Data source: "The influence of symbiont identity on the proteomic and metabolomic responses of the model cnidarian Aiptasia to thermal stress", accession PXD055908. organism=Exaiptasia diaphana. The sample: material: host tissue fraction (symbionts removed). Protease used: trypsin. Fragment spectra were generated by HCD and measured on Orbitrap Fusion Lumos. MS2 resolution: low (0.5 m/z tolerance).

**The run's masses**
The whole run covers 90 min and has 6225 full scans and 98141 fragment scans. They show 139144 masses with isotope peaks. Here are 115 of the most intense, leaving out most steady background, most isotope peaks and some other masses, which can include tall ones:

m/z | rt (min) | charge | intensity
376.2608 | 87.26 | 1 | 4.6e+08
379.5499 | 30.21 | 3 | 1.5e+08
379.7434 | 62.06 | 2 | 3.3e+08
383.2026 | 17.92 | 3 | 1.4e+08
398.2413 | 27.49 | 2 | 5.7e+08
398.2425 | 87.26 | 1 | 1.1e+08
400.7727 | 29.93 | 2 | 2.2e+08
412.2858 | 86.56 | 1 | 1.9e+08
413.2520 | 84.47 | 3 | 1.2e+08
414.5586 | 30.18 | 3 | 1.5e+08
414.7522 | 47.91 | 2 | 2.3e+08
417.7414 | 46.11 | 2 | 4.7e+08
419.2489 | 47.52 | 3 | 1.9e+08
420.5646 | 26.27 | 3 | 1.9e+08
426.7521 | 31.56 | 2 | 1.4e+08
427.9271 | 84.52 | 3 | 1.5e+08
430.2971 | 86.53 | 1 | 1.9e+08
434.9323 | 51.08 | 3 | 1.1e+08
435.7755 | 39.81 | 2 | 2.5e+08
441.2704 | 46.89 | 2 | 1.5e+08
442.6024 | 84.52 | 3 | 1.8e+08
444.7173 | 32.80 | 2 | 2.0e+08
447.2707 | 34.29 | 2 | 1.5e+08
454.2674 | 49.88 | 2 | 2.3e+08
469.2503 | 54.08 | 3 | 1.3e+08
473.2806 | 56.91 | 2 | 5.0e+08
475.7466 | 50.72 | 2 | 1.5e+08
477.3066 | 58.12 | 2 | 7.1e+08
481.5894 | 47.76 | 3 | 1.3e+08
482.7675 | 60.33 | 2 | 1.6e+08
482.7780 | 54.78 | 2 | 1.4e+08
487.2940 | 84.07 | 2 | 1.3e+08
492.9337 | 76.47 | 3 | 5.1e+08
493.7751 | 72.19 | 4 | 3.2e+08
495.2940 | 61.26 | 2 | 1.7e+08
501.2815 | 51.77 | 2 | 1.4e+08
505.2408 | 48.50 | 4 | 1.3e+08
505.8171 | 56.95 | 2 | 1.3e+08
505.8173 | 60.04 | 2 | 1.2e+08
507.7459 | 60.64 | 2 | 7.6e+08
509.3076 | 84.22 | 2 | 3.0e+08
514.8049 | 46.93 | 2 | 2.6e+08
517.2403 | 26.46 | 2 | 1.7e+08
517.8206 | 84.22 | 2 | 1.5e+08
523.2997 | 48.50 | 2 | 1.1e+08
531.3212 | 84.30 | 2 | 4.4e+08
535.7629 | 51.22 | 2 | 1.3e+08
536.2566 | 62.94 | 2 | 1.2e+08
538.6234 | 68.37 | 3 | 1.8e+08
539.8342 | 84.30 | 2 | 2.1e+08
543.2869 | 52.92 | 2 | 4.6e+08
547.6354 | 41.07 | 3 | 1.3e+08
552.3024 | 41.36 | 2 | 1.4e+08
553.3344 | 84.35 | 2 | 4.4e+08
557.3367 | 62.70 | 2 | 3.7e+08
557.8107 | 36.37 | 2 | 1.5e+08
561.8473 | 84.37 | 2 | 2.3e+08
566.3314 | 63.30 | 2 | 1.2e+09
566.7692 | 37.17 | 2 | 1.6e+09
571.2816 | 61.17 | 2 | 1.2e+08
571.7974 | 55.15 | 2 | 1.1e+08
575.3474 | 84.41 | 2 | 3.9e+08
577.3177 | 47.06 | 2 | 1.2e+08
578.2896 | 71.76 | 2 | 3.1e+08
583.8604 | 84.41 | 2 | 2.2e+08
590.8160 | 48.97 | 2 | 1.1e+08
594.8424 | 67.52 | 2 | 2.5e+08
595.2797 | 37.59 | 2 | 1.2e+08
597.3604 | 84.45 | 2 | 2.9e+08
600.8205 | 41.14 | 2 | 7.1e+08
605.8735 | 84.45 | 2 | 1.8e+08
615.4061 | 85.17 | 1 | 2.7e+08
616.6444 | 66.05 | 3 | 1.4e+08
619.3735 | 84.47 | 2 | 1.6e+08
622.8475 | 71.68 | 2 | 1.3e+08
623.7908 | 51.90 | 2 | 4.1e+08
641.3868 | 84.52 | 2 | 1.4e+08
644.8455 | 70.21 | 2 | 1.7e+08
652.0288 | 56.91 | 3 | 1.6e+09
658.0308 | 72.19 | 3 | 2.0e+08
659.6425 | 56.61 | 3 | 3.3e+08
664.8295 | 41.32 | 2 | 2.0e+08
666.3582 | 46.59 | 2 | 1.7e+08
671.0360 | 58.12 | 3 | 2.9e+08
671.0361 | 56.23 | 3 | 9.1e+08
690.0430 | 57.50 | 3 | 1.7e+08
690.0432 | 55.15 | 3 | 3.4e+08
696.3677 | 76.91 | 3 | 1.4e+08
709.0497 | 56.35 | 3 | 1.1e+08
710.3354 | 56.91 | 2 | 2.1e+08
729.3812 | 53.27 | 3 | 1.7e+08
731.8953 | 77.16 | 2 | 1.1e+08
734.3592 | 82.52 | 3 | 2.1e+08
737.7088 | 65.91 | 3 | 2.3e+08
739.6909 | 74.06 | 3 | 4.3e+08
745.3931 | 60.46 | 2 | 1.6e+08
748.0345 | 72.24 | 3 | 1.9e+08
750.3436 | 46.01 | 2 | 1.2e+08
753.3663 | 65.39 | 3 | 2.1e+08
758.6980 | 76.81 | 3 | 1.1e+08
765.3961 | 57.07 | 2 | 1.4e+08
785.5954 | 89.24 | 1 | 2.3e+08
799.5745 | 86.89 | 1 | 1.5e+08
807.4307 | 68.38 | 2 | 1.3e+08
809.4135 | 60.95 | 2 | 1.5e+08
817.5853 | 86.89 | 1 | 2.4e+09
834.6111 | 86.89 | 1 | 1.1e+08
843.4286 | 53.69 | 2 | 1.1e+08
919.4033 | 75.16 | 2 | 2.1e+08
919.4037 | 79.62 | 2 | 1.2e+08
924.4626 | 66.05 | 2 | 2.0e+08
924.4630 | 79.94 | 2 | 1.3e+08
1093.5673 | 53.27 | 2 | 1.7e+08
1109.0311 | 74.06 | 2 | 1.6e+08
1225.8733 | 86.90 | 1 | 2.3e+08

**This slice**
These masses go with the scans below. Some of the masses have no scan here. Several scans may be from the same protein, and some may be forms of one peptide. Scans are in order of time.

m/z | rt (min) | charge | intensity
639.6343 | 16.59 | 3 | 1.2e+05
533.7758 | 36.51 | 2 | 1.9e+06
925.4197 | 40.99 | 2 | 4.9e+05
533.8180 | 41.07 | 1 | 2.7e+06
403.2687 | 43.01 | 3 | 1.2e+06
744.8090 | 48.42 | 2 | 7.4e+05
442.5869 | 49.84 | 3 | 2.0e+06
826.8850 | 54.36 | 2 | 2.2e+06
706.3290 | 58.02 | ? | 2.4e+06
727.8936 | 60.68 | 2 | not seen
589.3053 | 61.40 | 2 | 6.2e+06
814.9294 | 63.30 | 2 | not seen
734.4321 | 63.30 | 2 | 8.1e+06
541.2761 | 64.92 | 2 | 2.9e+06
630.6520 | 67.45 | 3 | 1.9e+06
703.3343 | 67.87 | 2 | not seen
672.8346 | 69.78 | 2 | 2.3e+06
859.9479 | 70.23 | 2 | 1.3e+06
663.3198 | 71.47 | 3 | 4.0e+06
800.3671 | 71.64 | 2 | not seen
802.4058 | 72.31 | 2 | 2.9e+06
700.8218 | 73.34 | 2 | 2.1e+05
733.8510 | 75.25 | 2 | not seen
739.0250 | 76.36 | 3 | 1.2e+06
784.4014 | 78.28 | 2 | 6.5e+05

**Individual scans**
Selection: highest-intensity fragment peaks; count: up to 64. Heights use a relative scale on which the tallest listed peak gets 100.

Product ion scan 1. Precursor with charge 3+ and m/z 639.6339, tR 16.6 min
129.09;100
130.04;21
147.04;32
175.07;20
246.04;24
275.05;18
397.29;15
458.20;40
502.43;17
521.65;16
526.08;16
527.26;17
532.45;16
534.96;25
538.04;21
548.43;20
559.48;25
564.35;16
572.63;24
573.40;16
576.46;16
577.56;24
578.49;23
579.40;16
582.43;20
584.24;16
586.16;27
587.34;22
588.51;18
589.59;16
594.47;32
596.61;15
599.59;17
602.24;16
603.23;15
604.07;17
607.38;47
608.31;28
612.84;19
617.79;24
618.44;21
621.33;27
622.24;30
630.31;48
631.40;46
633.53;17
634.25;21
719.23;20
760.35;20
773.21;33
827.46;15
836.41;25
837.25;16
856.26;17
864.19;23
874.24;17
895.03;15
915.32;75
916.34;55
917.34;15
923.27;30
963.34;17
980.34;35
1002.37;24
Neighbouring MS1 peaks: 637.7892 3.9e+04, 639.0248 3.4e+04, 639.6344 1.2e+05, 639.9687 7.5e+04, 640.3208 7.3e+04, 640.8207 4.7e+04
Ions assigned:
| m/z | ion |
|---|---|
| 147.04 | y1+ |
| 246.04 | y2+ |
| 604.07 | y5+ |
| 719.23 | y6+ |
| 915.32 | y8+ |
| 458.20 | y8++ |
| 572.63 | y10++ |
| 630.31 | y11++ |
| 895.03 | y16++ |
| 773.21 | b7+ |
| 874.24 | b8+ |
| 1002.37 | b9+ |
| 836.41 | b15++ |
| 129.09 | y1-H2O+ |
| 586.16 | y5-H2O+ |
| 856.26 | b8-H2O+ |
| 827.46 | b15-H2O++ |
| 916.34 | y8+ M+1 |
Sequence: KEDNGNDTKPVDENDVK, 0.99
Source protein: Tyrosine-protein kinase (A0A913YB70)

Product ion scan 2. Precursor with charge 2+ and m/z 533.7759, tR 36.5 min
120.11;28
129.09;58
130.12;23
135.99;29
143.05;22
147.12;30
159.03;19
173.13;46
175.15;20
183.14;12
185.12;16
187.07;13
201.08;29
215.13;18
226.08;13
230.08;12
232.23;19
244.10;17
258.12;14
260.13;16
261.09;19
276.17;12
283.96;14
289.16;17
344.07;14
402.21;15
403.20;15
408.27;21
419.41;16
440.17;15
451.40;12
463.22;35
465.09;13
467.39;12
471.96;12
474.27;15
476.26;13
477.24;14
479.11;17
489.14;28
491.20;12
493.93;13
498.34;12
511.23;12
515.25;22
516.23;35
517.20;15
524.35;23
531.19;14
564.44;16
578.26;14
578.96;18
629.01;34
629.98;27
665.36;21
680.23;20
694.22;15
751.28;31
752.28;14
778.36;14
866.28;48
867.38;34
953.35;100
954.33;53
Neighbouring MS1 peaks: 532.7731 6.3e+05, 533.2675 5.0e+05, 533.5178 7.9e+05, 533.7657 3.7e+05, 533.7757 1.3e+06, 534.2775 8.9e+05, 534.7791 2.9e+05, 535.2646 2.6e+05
Ions assigned:
| m/z | ion |
|---|---|
| 147.12 | y1+ |
| 289.16 | y3+ |
| 402.21 | y4+ |
| 531.19 | y5+ |
| 694.22 | y6+ |
| 751.28 | y7+ |
| 866.28 | y8+ |
| 953.35 | y9+ |
| 477.24 | y9++ |
| 201.08 | b2+ |
| 665.36 | b6+ |
| 778.36 | b7+ |
| 129.09 | y1-H2O+ |
| 183.14 | b2-H2O+ |
| 173.13 | a2+ |
| 135.99 | immonium Y |
| 752.28 | y7+ M+1 |
| 867.38 | y8+ M+1 |
| 954.33 | y9+ M+1 |
Sequence: ISDGYELAAK, 0.99
Source protein: T-complex protein 1 subunit epsilon (A0A913X4F7)

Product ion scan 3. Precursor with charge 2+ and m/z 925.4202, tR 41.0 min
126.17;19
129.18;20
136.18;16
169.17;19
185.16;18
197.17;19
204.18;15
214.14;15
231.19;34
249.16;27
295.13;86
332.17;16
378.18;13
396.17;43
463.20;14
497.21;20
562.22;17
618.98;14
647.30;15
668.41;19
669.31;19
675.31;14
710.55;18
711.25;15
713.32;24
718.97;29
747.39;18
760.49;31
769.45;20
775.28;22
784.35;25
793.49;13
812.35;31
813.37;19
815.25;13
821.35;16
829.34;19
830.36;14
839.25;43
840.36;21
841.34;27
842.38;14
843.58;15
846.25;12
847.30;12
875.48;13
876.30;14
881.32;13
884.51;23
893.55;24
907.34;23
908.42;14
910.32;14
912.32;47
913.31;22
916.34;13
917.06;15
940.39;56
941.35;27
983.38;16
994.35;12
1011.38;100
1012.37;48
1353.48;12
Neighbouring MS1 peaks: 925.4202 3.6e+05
Ions assigned:
| m/z | ion |
|---|---|
| 295.13 | y2+ |
| 396.17 | y3+ |
| 497.21 | y4+ |
| 839.25 | y8+ |
| 910.32 | y9+ |
| 197.17 | b2+ |
| 562.22 | b5+ |
| 675.31 | b6+ |
| 812.35 | b7+ |
| 940.39 | b8+ |
| 1011.38 | b9+ |
| 1353.48 | b13+ |
| 378.18 | y3-H2O+ |
| 821.35 | y8-H2O+ |
| 994.35 | b9-NH3+ |
| 169.17 | a2+ |
| 332.17 | a3+ |
| 647.30 | a6+ |
| 784.35 | a7+ |
| 916.34 | precursor-H2O++ |
| 136.18 | immonium Y |
| 813.37 | b7+ M+1 |
| 840.36 | y8+ M+1 |
| 941.35 | b8+ M+1 |
| 1012.37 | b9+ M+1 |
Sequence: VPYSDIHQAPSSATTM[Oxidation]E, 0.99
Source protein: G-protein coupled receptors family 1 profile domain-containing protein (A0A913X7H3)

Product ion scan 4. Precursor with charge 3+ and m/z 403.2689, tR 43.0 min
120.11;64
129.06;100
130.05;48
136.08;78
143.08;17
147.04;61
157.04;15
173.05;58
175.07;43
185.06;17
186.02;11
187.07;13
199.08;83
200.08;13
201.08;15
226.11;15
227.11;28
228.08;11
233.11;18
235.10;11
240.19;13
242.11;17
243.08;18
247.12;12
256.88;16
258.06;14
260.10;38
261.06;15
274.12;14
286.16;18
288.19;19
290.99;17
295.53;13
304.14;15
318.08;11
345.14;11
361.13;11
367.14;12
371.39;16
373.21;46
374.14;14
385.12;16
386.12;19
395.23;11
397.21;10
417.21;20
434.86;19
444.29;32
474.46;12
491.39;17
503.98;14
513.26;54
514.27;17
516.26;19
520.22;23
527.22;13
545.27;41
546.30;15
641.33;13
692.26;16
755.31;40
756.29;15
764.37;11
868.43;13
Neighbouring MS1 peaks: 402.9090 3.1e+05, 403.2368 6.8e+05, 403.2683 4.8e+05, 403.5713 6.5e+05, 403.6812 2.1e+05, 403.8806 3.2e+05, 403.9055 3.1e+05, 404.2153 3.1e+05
Ions assigned:
| m/z | ion |
|---|---|
| 175.07 | y1+ |
| 288.19 | y2+ |
| 513.26 | y4+ |
| 641.33 | y5+ |
| 755.31 | y6+ |
| 868.43 | y7+ |
| 434.86 | y7++ |
| 491.39 | y8++ |
| 227.11 | b2+ |
| 157.04 | y1-H2O+ |
| 199.08 | a2+ |
| 514.27 | y4+ M+1 |
| 756.29 | y6+ M+1 |
Sequence: IIIINKPQIR, 0.98
Source protein: Phospholipid-transporting ATPase (A0A913Y4M3)

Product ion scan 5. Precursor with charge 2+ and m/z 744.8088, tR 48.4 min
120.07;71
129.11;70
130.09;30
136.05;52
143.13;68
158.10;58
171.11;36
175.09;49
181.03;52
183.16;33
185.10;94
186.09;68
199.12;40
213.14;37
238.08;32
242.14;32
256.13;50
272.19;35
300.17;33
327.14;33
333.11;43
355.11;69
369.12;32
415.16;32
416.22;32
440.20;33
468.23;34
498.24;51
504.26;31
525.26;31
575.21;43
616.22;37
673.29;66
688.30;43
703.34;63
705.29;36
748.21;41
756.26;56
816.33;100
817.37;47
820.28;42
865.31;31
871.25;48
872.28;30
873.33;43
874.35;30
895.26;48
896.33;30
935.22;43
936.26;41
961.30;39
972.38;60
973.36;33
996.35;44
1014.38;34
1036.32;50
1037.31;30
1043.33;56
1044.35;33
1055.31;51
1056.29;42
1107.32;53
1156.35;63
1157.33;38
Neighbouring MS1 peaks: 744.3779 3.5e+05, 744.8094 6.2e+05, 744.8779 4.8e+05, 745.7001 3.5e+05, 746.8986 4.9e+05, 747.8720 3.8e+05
Ions assigned:
| m/z | ion |
|---|---|
| 504.26 | y5+ |
| 748.21 | y7+ |
| 895.26 | y8+ |
| 1055.31 | y9+ |
| 1156.35 | y10+ |
| 333.11 | b3+ |
| 158.10 | a2+ |
| 120.07 | immonium F |
| 896.33 | y8+ M+1 |
| 1056.29 | y9+ M+1 |
| 1157.33 | y10+ M+1 |
Sequence: NAFTC[Carbamidomethyl]FDEDNAGK, 0.99
Source protein: EF-hand domain-containing protein (A0A913XCP3)

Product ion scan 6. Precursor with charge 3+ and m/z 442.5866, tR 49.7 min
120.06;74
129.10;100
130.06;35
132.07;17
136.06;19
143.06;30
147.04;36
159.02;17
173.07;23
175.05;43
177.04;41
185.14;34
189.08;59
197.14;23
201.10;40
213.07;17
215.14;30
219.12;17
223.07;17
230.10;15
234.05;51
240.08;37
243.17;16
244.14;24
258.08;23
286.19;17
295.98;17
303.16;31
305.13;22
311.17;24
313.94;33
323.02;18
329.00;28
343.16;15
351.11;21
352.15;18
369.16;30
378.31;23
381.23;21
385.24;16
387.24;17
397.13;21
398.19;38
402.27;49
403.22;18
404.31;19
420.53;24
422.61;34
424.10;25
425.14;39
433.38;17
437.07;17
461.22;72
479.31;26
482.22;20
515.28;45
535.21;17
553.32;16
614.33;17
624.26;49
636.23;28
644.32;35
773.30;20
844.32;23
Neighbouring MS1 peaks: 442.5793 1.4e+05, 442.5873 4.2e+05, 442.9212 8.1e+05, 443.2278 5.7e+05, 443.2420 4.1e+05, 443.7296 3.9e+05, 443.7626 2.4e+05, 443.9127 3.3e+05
Ions assigned:
| m/z | ion |
|---|---|
| 175.05 | y1+ |
| 303.16 | y2+ |
| 402.27 | y3+ |
| 515.28 | y4+ |
| 644.32 | y5+ |
| 773.30 | y6+ |
| 387.24 | y6++ |
| 422.61 | y7++ |
| 479.31 | y8++ |
| 240.08 | b2+ |
| 369.16 | b3+ |
| 185.14 | b3++ |
| 482.22 | b4+ |
| 553.32 | b5+ |
| 385.24 | y3-NH3+ |
| 223.07 | b2-NH3+ |
| 351.11 | b3-H2O+ |
| 397.13 | b7-H2O++ |
| 403.22 | y3+ M+1 |
Sequence: [Gln->pyro-Glu]-QKELAEELVKR, 0.99
Source protein: Glutamate carboxypeptidase 2 (A0A913XHU1)

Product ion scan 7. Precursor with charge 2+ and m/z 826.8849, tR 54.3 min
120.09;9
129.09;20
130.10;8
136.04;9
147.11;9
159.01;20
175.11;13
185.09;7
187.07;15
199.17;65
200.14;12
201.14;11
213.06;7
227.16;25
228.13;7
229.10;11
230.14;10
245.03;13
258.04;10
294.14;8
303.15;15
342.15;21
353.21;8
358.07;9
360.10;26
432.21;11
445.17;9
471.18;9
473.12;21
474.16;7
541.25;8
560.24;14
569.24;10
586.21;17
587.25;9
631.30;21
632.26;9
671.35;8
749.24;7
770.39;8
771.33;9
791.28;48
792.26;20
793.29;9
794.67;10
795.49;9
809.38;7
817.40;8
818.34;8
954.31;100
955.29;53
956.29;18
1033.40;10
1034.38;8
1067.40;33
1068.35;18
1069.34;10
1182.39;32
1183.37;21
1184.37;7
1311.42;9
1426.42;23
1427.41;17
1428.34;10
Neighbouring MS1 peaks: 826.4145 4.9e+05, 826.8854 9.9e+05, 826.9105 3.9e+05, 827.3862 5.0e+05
Ions assigned:
| m/z | ion |
|---|---|
| 175.11 | y1+ |
| 303.15 | y3+ |
| 432.21 | y4+ |
| 560.24 | y5+ |
| 631.30 | y6+ |
| 791.28 | y7+ |
| 954.31 | y8+ |
| 1067.40 | y9+ |
| 1182.39 | y10+ |
| 1311.42 | y11+ |
| 1426.42 | y12+ |
| 770.39 | y13++ |
| 227.16 | b2+ |
| 342.15 | b3+ |
| 471.18 | b4+ |
| 586.21 | b5+ |
| 229.10 | y2-NH3+ |
| 569.24 | b5-NH3+ |
| 199.17 | a2+ |
| 671.35 | a6+ |
| 136.04 | immonium Y |
| 587.25 | b5+ M+1 |
| 632.26 | y6+ M+1 |
| 792.26 | y7+ M+1 |
| 955.29 | y8+ M+1 |
| 1068.35 | y9+ M+1 |
| 1183.37 | y10+ M+1 |
| 1427.41 | y12+ M+1 |
Sequence: LIDEDIYC[Carbamidomethyl]AQEGAR, 0.99
Source protein: Tyrosine-protein kinase (A0A913YB70)

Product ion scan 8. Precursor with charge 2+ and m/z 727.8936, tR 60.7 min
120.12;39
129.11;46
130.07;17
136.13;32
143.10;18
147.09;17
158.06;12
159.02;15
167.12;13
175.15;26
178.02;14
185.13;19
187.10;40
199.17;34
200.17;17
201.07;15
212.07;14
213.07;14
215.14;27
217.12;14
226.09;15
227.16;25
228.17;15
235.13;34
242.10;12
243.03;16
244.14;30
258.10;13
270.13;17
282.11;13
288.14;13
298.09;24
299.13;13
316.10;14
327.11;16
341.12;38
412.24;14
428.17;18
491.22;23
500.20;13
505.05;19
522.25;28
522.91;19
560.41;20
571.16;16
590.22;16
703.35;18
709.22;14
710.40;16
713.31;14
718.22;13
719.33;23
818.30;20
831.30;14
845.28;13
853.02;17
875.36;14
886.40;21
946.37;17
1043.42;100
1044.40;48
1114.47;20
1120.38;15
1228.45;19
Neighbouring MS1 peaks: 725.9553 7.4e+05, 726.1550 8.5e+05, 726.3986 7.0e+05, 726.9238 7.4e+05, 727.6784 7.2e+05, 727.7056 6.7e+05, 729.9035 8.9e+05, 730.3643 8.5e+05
Ions assigned:
| m/z | ion |
|---|---|
| 175.15 | y1+ |
| 590.22 | y5+ |
| 703.35 | y6+ |
| 818.30 | y7+ |
| 946.37 | y8+ |
| 1043.42 | y9+ |
| 522.25 | y9++ |
| 1114.47 | y10+ |
| 1228.45 | y11+ |
| 227.16 | b2+ |
| 341.12 | b3+ |
| 412.24 | b4+ |
| 199.17 | a2+ |
| 491.22 | b5-H2O+ or y4+ |
| 1044.40 | y9+ M+1 |
Sequence: LINAPQDLVGVC[Carbamidomethyl]R, 0.99
Source protein: Uncharacterized protein (A0A913XSQ6)

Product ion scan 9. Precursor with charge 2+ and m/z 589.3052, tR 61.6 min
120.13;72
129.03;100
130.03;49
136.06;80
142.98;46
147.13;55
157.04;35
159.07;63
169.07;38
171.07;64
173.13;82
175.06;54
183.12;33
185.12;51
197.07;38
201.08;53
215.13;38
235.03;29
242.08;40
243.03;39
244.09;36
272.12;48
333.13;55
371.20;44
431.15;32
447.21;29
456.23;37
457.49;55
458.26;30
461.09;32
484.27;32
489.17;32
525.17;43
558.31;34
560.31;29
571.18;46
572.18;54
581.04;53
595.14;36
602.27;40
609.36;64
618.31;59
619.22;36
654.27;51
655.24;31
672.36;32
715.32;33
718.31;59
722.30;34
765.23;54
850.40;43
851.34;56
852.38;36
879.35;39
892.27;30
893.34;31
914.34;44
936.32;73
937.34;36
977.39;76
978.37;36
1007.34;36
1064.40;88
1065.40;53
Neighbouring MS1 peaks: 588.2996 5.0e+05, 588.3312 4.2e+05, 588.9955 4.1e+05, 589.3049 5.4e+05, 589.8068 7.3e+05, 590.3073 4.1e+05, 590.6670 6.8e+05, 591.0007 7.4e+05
Ions assigned:
| m/z | ion |
|---|---|
| 147.13 | y1+ |
| 333.13 | y2+ |
| 618.31 | y5+ |
| 765.23 | y6+ |
| 879.35 | y7+ |
| 936.32 | y8+ |
| 1007.34 | y9+ |
| 1064.40 | y10+ |
| 171.07 | b2+ |
| 242.08 | b3+ |
| 560.31 | b6+ |
| 129.03 | y1-H2O+ |
| 142.98 | a2+ |
| 120.13 | immonium F |
| 159.07 | immonium W |
| 937.34 | y8+ M+1 |
| 1065.40 | y10+ M+1 |
Sequence: LGAGNFGEVWK, 0.99
Source protein: Tyrosine-protein kinase (A0A913YB70)

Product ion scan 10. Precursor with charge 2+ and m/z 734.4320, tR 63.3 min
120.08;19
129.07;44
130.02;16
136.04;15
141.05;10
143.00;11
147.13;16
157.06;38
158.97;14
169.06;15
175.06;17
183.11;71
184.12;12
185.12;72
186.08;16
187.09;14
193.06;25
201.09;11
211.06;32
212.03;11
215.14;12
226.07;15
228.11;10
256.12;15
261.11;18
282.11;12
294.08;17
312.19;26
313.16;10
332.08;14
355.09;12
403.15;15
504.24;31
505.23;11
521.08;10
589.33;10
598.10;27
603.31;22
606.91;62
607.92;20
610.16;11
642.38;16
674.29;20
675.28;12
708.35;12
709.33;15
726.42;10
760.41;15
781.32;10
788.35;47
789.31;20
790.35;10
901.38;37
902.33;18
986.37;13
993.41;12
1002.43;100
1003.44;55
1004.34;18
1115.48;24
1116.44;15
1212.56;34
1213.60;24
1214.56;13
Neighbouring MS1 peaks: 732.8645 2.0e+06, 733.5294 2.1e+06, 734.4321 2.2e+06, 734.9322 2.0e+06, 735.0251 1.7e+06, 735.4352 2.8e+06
Ions assigned:
| m/z | ion |
|---|---|
| 147.13 | y1+ |
| 261.11 | y2+ |
| 332.08 | y3+ |
| 403.15 | y4+ |
| 504.24 | y5+ |
| 603.31 | y6+ |
| 674.29 | y7+ |
| 788.35 | y8+ |
| 901.38 | y9+ |
| 1002.43 | y10+ |
| 1115.48 | y11+ |
| 1212.56 | y12+ |
| 606.91 | y12++ |
| 642.38 | y13++ |
| 185.12 | b2+ |
| 256.12 | b3+ |
| 129.07 | y1-H2O+ |
| 157.06 | a2+ |
| 228.11 | a3+ |
| 505.23 | y5+ M+1 |
| 789.31 | y8+ M+1 |
| 902.33 | y9+ M+1 |
| 1003.44 | y10+ M+1 |
| 1116.44 | y11+ M+1 |
| 1213.60 | y12+ M+1 |
Sequence: ALAPITLNAVTAANK, 0.99
Source protein: Electron transfer flavoprotein subunit alpha (A0A913Y7G2)

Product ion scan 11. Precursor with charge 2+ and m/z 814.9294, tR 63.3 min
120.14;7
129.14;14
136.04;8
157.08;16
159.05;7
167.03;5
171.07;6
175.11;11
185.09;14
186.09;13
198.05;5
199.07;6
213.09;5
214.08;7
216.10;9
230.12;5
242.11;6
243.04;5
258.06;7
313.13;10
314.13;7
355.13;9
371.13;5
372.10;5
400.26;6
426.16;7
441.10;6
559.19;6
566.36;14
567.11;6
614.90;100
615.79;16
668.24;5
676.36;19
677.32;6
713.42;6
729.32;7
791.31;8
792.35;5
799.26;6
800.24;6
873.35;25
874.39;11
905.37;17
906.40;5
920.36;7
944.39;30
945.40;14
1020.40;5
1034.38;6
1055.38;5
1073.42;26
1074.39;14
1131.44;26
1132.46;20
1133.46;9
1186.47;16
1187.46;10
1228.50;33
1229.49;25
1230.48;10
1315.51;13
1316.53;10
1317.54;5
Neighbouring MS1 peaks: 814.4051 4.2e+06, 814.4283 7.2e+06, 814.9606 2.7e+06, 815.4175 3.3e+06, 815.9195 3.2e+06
Ions assigned:
| m/z | ion |
|---|---|
| 175.11 | y1+ |
| 676.36 | y6+ |
| 791.31 | y7+ |
| 920.36 | y8+ |
| 1034.38 | y9+ |
| 1131.44 | y10+ |
| 1228.50 | y11+ |
| 614.90 | y11++ |
| 1315.51 | y12+ |
| 185.09 | b2+ |
| 313.13 | b3+ |
| 400.26 | b4+ |
| 167.03 | b2-H2O+ |
| 157.08 | a2+ or y1-H2O+ |
| 566.36 | y10++ or a6+ |
| 120.14 | immonium F |
| 677.32 | y6+ M+1 |
| 792.35 | y7+ M+1 |
| 1132.46 | y10+ M+1 |
| 1229.49 | y11+ M+1 |
| 1316.53 | y12+ M+1 |
Sequence: ALQSPPNEDGAFLIR with an M+1 precursor, 0.99
Source protein: Tyrosine-protein kinase (A0A913YB70)

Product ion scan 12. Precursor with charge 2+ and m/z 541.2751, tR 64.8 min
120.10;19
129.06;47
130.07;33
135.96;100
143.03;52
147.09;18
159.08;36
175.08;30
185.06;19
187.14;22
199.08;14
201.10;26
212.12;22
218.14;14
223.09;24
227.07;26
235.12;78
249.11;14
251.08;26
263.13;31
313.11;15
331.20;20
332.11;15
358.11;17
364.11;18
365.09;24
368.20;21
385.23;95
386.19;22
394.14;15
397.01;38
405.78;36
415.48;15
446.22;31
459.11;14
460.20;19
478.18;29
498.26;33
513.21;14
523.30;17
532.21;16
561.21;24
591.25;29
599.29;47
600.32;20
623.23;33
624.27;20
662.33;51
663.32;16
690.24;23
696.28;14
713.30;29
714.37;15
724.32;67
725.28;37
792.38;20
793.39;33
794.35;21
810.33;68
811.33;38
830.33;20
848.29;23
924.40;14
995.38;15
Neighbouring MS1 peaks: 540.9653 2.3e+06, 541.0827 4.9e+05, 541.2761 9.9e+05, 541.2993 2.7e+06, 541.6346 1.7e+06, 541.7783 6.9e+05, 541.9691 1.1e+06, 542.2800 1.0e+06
Ions assigned:
| m/z | ion |
|---|---|
| 147.09 | y1+ |
| 218.14 | y2+ |
| 331.20 | y3+ |
| 460.20 | y4+ |
| 623.23 | y5+ |
| 724.32 | y6+ |
| 358.11 | b3+ |
| 459.11 | b4+ |
| 129.06 | y1-H2O+ |
| 201.10 | y2-NH3+ |
| 313.11 | y3-H2O+ |
| 227.07 | b2-H2O+ |
| 532.21 | precursor-H2O++ |
| 135.96 | immonium Y |
| 725.28 | y6+ M+1 |
Sequence: [Acetyl]-SDLTYELAK, 0.99
Source protein: Endothelin-converting enzyme 1 (A0A913XEG4)

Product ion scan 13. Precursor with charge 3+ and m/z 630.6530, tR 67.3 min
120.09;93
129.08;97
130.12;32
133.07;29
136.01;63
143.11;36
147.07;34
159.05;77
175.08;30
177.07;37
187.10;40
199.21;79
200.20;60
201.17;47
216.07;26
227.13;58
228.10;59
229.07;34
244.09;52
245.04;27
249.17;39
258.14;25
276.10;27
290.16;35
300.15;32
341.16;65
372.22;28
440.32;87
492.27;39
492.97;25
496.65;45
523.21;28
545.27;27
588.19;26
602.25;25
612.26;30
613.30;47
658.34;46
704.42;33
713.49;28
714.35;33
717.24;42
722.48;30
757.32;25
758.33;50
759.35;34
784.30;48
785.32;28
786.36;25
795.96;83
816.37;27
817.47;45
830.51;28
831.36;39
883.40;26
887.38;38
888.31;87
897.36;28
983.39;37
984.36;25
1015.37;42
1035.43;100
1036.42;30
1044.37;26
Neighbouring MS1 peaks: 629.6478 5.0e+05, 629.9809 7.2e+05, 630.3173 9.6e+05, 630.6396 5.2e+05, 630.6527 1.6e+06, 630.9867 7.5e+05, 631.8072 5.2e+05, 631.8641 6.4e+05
Ions assigned:
| m/z | ion |
|---|---|
| 147.07 | y1+ |
| 244.09 | y2+ |
| 372.22 | y3+ |
| 588.19 | y5+ |
| 717.24 | y6+ |
| 830.51 | y7+ |
| 887.38 | y8+ |
| 1015.37 | y10+ |
| 658.34 | y12++ |
| 722.48 | y13++ |
| 795.96 | y14++ |
| 888.31 | y16++ |
| 187.10 | b2+ |
| 300.15 | b3+ |
| 129.08 | y1-H2O+ |
| 713.49 | y13-H2O++ |
| 120.09 | immonium F |
| 159.05 | immonium W |
Sequence: DAIFQNWGAGLESEKPK, 0.99
Source protein: Uncharacterized protein (A0A913XSQ6)

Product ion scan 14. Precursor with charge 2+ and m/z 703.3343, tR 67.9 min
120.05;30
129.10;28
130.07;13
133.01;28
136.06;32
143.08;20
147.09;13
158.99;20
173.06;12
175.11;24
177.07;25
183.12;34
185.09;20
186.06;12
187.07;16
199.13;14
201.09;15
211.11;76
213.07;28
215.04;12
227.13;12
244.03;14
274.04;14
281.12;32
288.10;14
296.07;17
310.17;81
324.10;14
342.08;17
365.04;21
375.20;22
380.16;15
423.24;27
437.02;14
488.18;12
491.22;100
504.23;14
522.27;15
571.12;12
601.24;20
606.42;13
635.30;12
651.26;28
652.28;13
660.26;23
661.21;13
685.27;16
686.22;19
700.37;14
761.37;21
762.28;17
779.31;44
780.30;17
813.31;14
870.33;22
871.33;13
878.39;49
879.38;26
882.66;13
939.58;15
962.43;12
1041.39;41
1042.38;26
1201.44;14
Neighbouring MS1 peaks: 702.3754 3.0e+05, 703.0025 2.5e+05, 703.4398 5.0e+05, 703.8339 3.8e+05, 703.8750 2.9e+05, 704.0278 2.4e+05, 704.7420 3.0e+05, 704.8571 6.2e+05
Ions assigned:
| m/z | ion |
|---|---|
| 175.11 | y1+ |
| 288.10 | y2+ |
| 375.20 | y3+ |
| 504.23 | y4+ |
| 651.26 | y5+ |
| 779.31 | y6+ |
| 878.39 | y7+ |
| 1041.39 | y8+ |
| 1201.44 | y9+ |
| 601.24 | y9++ |
| 365.04 | b3+ |
| 187.07 | b2-H2O+ |
| 177.07 | a2+ |
| 120.05 | immonium F |
| 136.06 | immonium Y |
| 652.28 | y5+ M+1 |
| 780.30 | y6+ M+1 |
| 879.38 | y7+ M+1 |
| 1042.38 | y8+ M+1 |
Sequence: GFC[Carbamidomethyl]YVQFESIR, 0.99
Source protein: a variant or close relative of Serine/arginine-rich splicing factor 10 (A0A913XQ36)

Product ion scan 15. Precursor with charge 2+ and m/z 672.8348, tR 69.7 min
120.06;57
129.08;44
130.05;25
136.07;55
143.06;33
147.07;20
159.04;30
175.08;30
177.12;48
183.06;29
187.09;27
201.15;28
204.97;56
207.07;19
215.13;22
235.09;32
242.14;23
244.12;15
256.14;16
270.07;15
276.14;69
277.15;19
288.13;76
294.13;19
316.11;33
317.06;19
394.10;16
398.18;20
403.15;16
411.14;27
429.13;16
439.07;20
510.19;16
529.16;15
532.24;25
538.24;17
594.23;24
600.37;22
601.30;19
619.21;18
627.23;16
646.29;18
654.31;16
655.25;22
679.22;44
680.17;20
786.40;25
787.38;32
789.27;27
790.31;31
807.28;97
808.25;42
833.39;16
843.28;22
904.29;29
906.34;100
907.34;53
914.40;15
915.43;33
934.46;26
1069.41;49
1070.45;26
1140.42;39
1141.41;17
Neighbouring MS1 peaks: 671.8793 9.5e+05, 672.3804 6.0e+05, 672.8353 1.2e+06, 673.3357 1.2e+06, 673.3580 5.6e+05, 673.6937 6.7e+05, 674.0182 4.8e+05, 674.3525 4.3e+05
Ions assigned:
| m/z | ion |
|---|---|
| 175.08 | y1+ |
| 288.13 | y2+ |
| 403.15 | y3+ |
| 532.24 | y4+ |
| 679.22 | y5+ |
| 807.28 | y6+ |
| 906.34 | y7+ |
| 1069.41 | y8+ |
| 1140.42 | y9+ |
| 204.97 | b2+ |
| 276.14 | b3+ |
| 439.07 | b4+ |
| 538.24 | b5+ |
| 270.07 | y2-H2O+ |
| 789.27 | y6-H2O+ |
| 177.12 | a2+ |
| 411.14 | a4+ |
| 510.19 | a5+ |
| 120.06 | immonium F |
| 136.07 | immonium Y |
| 680.17 | y5+ M+1 |
| 808.25 | y6+ M+1 |
| 907.34 | y7+ M+1 |
| 1070.45 | y8+ M+1 |
| 1141.41 | y9+ M+1 |
Sequence: GFAYVQFEDIR, 0.99
Source protein: Serine/arginine-rich splicing factor 10 (A0A913XQ36)

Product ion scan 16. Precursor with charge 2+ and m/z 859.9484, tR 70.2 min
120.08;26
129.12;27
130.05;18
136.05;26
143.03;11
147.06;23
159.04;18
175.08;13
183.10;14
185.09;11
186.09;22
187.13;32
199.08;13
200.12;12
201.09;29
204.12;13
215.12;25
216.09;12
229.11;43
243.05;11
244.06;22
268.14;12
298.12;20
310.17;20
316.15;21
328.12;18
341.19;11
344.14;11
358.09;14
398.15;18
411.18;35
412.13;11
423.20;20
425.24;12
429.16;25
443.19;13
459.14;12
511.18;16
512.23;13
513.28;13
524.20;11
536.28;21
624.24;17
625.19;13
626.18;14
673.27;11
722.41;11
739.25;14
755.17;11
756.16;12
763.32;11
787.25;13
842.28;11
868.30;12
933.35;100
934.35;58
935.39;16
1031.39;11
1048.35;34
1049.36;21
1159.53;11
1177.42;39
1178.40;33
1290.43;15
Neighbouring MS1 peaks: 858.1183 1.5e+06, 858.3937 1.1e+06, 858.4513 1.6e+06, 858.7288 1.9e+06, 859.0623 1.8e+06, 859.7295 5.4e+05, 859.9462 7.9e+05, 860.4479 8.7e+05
Ions assigned:
| m/z | ion |
|---|---|
| 147.06 | y1+ |
| 423.20 | y3+ |
| 536.28 | y4+ |
| 722.41 | y6+ |
| 933.35 | y8+ |
| 1048.35 | y9+ |
| 1177.42 | y10+ |
| 229.11 | b2+ |
| 328.12 | b3+ |
| 429.16 | b4+ |
| 129.12 | y1-H2O+ |
| 1159.53 | y10-H2O+ |
| 411.18 | b4-H2O+ |
| 524.20 | b5-H2O+ |
| 201.09 | a2+ |
| 310.17 | y2+ or b3-H2O+ |
| 136.05 | immonium Y |
| 412.13 | b4-H2O+ M+1 |
| 934.35 | y8+ M+1 |
| 1049.36 | y9+ M+1 |
| 1178.40 | y10+ M+1 |
Sequence: IDVTLEDPNGEILYK, 0.99
Source protein: GOLD domain-containing protein (A0A913XZW1)

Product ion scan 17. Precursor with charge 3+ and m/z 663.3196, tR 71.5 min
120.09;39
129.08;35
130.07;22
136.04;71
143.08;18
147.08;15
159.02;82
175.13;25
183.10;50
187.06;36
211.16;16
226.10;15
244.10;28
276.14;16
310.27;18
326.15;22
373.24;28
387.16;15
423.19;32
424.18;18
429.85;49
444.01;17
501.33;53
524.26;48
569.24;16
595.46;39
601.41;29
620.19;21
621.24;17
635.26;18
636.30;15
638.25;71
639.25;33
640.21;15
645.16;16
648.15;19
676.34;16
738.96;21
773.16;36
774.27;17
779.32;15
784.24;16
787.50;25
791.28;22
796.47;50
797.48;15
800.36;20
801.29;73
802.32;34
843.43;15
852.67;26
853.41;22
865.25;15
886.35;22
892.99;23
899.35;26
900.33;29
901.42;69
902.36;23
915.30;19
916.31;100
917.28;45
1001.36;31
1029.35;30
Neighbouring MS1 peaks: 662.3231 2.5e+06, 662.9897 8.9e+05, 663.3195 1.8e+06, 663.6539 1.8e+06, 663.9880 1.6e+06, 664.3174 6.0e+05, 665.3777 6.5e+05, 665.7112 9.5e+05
Ions assigned:
| m/z | ion |
|---|---|
| 175.13 | y1+ |
| 276.14 | y2+ |
| 423.19 | y3+ |
| 524.26 | y4+ |
| 638.25 | y5+ |
| 801.29 | y6+ |
| 916.31 | y7+ |
| 1029.35 | y8+ |
| 738.96 | y12++ |
| 796.47 | y13++ |
| 853.41 | y14++ |
| 901.42 | y15++ |
| 601.41 | y15+++ |
| 187.06 | b2+ |
| 784.24 | y6-NH3+ |
| 899.35 | y7-NH3+ |
| 159.02 | a2+ |
| 120.09 | immonium F |
| 136.04 | immonium Y |
| 639.25 | y5+ M+1 |
| 802.32 | y6+ M+1 |
| 917.28 | y7+ M+1 |
Sequence: DAPIDKDGFLDYNTFTR, 0.99
Source protein: EF-hand domain-containing protein (A0A913XCP3)

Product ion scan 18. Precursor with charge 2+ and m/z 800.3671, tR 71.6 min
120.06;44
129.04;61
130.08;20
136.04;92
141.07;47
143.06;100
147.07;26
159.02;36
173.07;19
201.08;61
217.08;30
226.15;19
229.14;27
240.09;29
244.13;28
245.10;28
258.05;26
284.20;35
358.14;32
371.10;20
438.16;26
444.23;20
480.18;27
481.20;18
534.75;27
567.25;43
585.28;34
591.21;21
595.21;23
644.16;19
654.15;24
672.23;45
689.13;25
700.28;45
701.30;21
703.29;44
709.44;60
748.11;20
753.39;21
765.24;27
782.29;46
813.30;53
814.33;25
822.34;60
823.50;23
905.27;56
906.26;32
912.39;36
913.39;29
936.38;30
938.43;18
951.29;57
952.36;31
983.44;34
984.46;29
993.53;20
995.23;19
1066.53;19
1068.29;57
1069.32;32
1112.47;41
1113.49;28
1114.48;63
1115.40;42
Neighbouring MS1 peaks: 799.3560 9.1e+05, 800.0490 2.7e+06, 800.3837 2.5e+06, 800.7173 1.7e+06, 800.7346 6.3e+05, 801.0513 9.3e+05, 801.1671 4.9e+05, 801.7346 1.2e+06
Ions assigned:
| m/z | ion |
|---|---|
| 480.18 | y4+ |
| 595.21 | y5+ |
| 765.24 | y7+ |
| 822.34 | y8+ |
| 951.29 | y9+ |
| 1114.48 | y10+ |
| 229.14 | b2+ |
| 358.14 | b3+ |
| 244.13 | y2-H2O+ |
| 245.10 | y2-NH3+ |
| 201.08 | a2+ |
| 120.06 | immonium F |
| 136.04 | immonium Y |
| 823.50 | y8+ M+1 |
| 952.36 | y9+ M+1 |
| 1115.40 | y10+ M+1 |
Sequence: DIEQYEGGLDAFSR, 0.99
Source protein: 1,4-alpha-glucan branching enzyme (A0A913XW22)

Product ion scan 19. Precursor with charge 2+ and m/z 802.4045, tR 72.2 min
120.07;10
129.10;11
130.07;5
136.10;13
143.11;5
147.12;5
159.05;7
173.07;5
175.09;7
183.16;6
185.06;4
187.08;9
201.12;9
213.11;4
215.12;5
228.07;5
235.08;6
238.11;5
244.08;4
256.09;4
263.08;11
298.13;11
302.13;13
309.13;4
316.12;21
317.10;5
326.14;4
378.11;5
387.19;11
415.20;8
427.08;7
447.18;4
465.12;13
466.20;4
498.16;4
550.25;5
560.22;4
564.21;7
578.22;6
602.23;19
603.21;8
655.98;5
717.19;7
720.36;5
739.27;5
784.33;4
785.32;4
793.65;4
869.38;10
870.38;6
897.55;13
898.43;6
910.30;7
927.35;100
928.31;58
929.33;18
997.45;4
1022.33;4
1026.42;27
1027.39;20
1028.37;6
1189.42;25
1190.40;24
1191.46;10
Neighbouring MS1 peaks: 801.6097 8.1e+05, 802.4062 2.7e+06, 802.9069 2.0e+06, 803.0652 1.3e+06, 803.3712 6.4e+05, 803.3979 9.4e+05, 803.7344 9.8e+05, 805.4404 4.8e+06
Ions assigned:
| m/z | ion |
|---|---|
| 175.09 | y1+ |
| 602.23 | y4+ |
| 717.19 | y5+ |
| 927.35 | y7+ |
| 1026.42 | y8+ |
| 1189.42 | y9+ |
| 201.12 | b2+ |
| 316.12 | b3+ |
| 415.20 | b4+ |
| 578.22 | b5+ |
| 910.30 | y7-NH3+ |
| 183.16 | b2-H2O+ |
| 298.13 | b3-H2O+ |
| 560.22 | b5-H2O+ |
| 869.38 | b8-H2O+ |
| 173.07 | a2+ |
| 387.19 | a4+ |
| 550.25 | a5+ |
| 136.10 | immonium Y |
| 603.21 | y4+ M+1 |
| 870.38 | b8-H2O+ M+1 |
| 928.31 | y7+ M+1 |
| 1027.39 | y8+ M+1 |
| 1190.40 | y9+ M+1 |
Sequence: ISDVYVPLDYYTR, 0.99
Source protein: Serine/arginine-rich splicing factor 10 (A0A913XQ36)

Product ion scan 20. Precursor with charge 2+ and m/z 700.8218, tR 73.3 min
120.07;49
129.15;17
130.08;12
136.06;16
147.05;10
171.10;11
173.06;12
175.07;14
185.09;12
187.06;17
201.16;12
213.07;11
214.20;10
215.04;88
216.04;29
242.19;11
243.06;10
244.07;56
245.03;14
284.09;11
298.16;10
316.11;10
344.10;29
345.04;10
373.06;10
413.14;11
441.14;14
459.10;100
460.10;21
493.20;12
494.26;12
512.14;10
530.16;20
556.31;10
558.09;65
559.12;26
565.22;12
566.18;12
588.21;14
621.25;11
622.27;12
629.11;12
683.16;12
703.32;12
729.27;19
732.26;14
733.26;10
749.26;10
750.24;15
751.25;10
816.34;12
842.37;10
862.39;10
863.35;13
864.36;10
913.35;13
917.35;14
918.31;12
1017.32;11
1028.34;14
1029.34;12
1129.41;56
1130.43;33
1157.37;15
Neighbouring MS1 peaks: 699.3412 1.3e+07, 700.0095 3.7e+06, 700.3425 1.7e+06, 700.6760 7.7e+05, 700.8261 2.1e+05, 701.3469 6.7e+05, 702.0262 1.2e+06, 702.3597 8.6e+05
Ions assigned:
| m/z | ion |
|---|---|
| 175.07 | y1+ |
| 566.18 | y4+ |
| 729.27 | y5+ |
| 842.37 | y6+ |
| 913.35 | y7+ |
| 1028.34 | y8+ |
| 1157.37 | y9+ |
| 173.06 | b1+ |
| 244.07 | b2+ |
| 373.06 | b3+ |
| 136.06 | immonium Y |
| 1029.34 | y8+ M+1 |
Sequence: [Carbamidomethyl]-DAEDALYYLDR, 0.70 / D[Carbamidomethyl]AEDALYYLDR, 0.20
These differ only in where the modification sits.
Source protein: Serine/arginine-rich splicing factor 10 (A0A913XQ36)

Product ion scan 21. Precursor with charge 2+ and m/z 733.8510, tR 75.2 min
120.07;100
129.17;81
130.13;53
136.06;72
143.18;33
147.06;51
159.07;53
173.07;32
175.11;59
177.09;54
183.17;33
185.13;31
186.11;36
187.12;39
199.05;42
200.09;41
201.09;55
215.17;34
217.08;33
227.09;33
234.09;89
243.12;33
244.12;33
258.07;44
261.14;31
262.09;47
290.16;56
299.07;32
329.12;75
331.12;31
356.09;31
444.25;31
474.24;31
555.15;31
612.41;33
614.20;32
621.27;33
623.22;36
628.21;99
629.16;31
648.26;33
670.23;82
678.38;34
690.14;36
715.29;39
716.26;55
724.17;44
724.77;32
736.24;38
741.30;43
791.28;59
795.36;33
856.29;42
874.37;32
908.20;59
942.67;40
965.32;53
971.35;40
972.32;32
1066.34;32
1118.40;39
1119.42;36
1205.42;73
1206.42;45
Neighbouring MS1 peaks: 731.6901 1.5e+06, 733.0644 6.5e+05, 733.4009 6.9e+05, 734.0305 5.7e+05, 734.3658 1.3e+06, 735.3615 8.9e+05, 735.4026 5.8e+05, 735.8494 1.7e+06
Ions assigned:
| m/z | ion |
|---|---|
| 175.11 | y1+ |
| 329.12 | y3+ |
| 444.25 | y4+ |
| 670.23 | y6+ |
| 741.30 | y7+ |
| 856.29 | y8+ |
| 971.35 | y9+ |
| 1118.40 | y10+ |
| 1205.42 | y11+ |
| 262.09 | b2+ |
| 234.09 | a2+ |
| 724.77 | precursor-H2O++ |
| 120.07 | immonium F |
| 1206.42 | y11+ M+1 |
Sequence: NFSFDDALIDGPR, 0.99
Source protein: NADH dehydrogenase [ubiquinone] 1 alpha subcomplex subunit 9, mitochondrial (A0A913XIH9)

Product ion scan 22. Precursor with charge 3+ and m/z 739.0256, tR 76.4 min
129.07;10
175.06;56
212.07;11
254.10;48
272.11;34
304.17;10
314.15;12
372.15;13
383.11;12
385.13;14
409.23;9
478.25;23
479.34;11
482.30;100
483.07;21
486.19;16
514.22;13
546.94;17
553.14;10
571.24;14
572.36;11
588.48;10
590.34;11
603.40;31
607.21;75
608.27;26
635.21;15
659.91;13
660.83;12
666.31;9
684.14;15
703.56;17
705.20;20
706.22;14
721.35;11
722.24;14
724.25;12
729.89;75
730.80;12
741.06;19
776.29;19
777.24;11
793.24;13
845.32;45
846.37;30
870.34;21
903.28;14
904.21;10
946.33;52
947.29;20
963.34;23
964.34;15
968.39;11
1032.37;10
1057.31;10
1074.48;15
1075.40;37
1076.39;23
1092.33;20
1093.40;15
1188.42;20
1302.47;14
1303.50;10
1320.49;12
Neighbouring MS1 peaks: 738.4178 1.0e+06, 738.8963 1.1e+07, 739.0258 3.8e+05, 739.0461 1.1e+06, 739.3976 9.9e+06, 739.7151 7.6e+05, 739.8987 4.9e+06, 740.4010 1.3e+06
Ions assigned: nothing assigned
Sequence: no peptide assigned

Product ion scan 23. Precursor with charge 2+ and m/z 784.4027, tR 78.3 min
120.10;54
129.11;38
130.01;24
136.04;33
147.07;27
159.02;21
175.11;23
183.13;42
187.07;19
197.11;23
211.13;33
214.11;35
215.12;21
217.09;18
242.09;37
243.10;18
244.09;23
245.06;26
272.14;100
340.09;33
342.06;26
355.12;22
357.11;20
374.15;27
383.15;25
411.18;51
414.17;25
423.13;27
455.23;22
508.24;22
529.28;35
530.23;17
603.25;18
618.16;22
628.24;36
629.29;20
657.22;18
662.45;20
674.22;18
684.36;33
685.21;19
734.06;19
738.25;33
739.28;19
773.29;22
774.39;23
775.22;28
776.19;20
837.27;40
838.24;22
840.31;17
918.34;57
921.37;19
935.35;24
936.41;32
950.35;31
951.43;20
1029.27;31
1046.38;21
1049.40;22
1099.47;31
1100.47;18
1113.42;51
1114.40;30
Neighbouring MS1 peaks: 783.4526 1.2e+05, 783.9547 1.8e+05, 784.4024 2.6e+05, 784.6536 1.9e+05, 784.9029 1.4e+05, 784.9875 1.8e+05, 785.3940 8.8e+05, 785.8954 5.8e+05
Ions assigned:
| m/z | ion |
|---|---|
| 147.07 | y1+ |
| 508.24 | y4+ |
| 738.25 | y6+ |
| 837.27 | y7+ |
| 950.35 | y8+ |
| 1113.42 | y9+ |
| 662.45 | y11++ |
| 245.06 | b2+ |
| 342.06 | b3+ |
| 455.23 | b4+ |
| 618.16 | b5+ |
| 217.09 | a2+ |
| 775.22 | precursor-H2O++ |
| 136.04 | immonium Y |
| 739.28 | y6+ M+1 |
| 838.24 | y7+ M+1 |
| 951.43 | y8+ M+1 |
| 1114.40 | y9+ M+1 |
Sequence: DEPIYIVTELM[Oxidation]TK, 0.99
Source protein: Tyrosine-protein kinase (A0A913YB70)

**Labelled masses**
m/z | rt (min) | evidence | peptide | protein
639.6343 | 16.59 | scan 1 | KEDNGNDTKPVDENDVK | Tyrosine-protein kinase (A0A913YB70)
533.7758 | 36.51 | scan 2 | ISDGYELAAK | T-complex protein 1 subunit epsilon (A0A913X4F7)
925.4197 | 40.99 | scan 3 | VPYSDIHQAPSSATTM[Oxidation]E | G-protein coupled receptors family 1 profile domain-containing protein (A0A913X7H3)
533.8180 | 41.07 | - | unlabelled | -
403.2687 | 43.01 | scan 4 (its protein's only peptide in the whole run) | IIIINKPQIR | Phospholipid-transporting ATPase (A0A913Y4M3) (rests on one peptide)
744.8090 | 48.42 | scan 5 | NAFTC[Carbamidomethyl]FDEDNAGK | EF-hand domain-containing protein (A0A913XCP3)
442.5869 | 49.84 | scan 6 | [Gln->pyro-Glu]-QKELAEELVKR | Glutamate carboxypeptidase 2 (A0A913XHU1)
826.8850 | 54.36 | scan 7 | LIDEDIYC[Carbamidomethyl]AQEGAR | Tyrosine-protein kinase (A0A913YB70)
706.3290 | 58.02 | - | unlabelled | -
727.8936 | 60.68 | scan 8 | LINAPQDLVGVC[Carbamidomethyl]R | Uncharacterized protein (A0A913XSQ6)
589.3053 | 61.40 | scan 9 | LGAGNFGEVWK | Tyrosine-protein kinase (A0A913YB70)
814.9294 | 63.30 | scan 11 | ALQSPPNEDGAFLIR with an M+1 precursor | Tyrosine-protein kinase (A0A913YB70)
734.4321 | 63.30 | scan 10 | ALAPITLNAVTAANK | Electron transfer flavoprotein subunit alpha (A0A913Y7G2)
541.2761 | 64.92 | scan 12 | [Acetyl]-SDLTYELAK | Endothelin-converting enzyme 1 (A0A913XEG4)
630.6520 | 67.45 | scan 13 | DAIFQNWGAGLESEKPK | Uncharacterized protein (A0A913XSQ6)
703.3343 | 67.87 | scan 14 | GFC[Carbamidomethyl]YVQFESIR | a variant or close relative of Serine/arginine-rich splicing factor 10 (A0A913XQ36)
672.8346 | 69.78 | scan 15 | GFAYVQFEDIR | Serine/arginine-rich splicing factor 10 (A0A913XQ36)
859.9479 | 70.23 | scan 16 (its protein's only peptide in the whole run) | IDVTLEDPNGEILYK | GOLD domain-containing protein (A0A913XZW1) (rests on one peptide)
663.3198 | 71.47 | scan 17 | DAPIDKDGFLDYNTFTR | EF-hand domain-containing protein (A0A913XCP3)
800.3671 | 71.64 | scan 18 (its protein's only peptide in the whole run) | DIEQYEGGLDAFSR | 1,4-alpha-glucan branching enzyme (A0A913XW22) (rests on one peptide)
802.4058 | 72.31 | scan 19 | ISDVYVPLDYYTR | Serine/arginine-rich splicing factor 10 (A0A913XQ36)
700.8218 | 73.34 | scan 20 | [Carbamidomethyl]-DAEDALYYLDR (site uncertain) | Serine/arginine-rich splicing factor 10 (A0A913XQ36)
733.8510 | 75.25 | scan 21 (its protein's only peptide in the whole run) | NFSFDDALIDGPR | NADH dehydrogenase [ubiquinone] 1 alpha subcomplex subunit 9, mitochondrial (A0A913XIH9) (rests on one peptide)
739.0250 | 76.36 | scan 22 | unlabelled | -
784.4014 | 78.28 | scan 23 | DEPIYIVTELM[Oxidation]TK | Tyrosine-protein kinase (A0A913YB70)

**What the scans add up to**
- Scans 1, 7, 9, 11 and 23: 5 peptides of Tyrosine-protein kinase (A0A913YB70). These scans cover residues 14-30, 140-154, 249-259, 308-320 and 387-400 of its 509 residues.
- Scans 5 and 17: 2 peptides of EF-hand domain-containing protein (A0A913XCP3). These scans cover residues 103-115 and 143-159 of its 170 residues.
- Scans 8 and 13: 2 peptides of Uncharacterized protein (A0A913XSQ6). These scans cover residues 46-62 and 376-388 of its 508 residues.
- Scans 14, 15, 19 and 20: 4 peptides of Serine/arginine-rich splicing factor 10 (A0A913XQ36) or of its close relatives.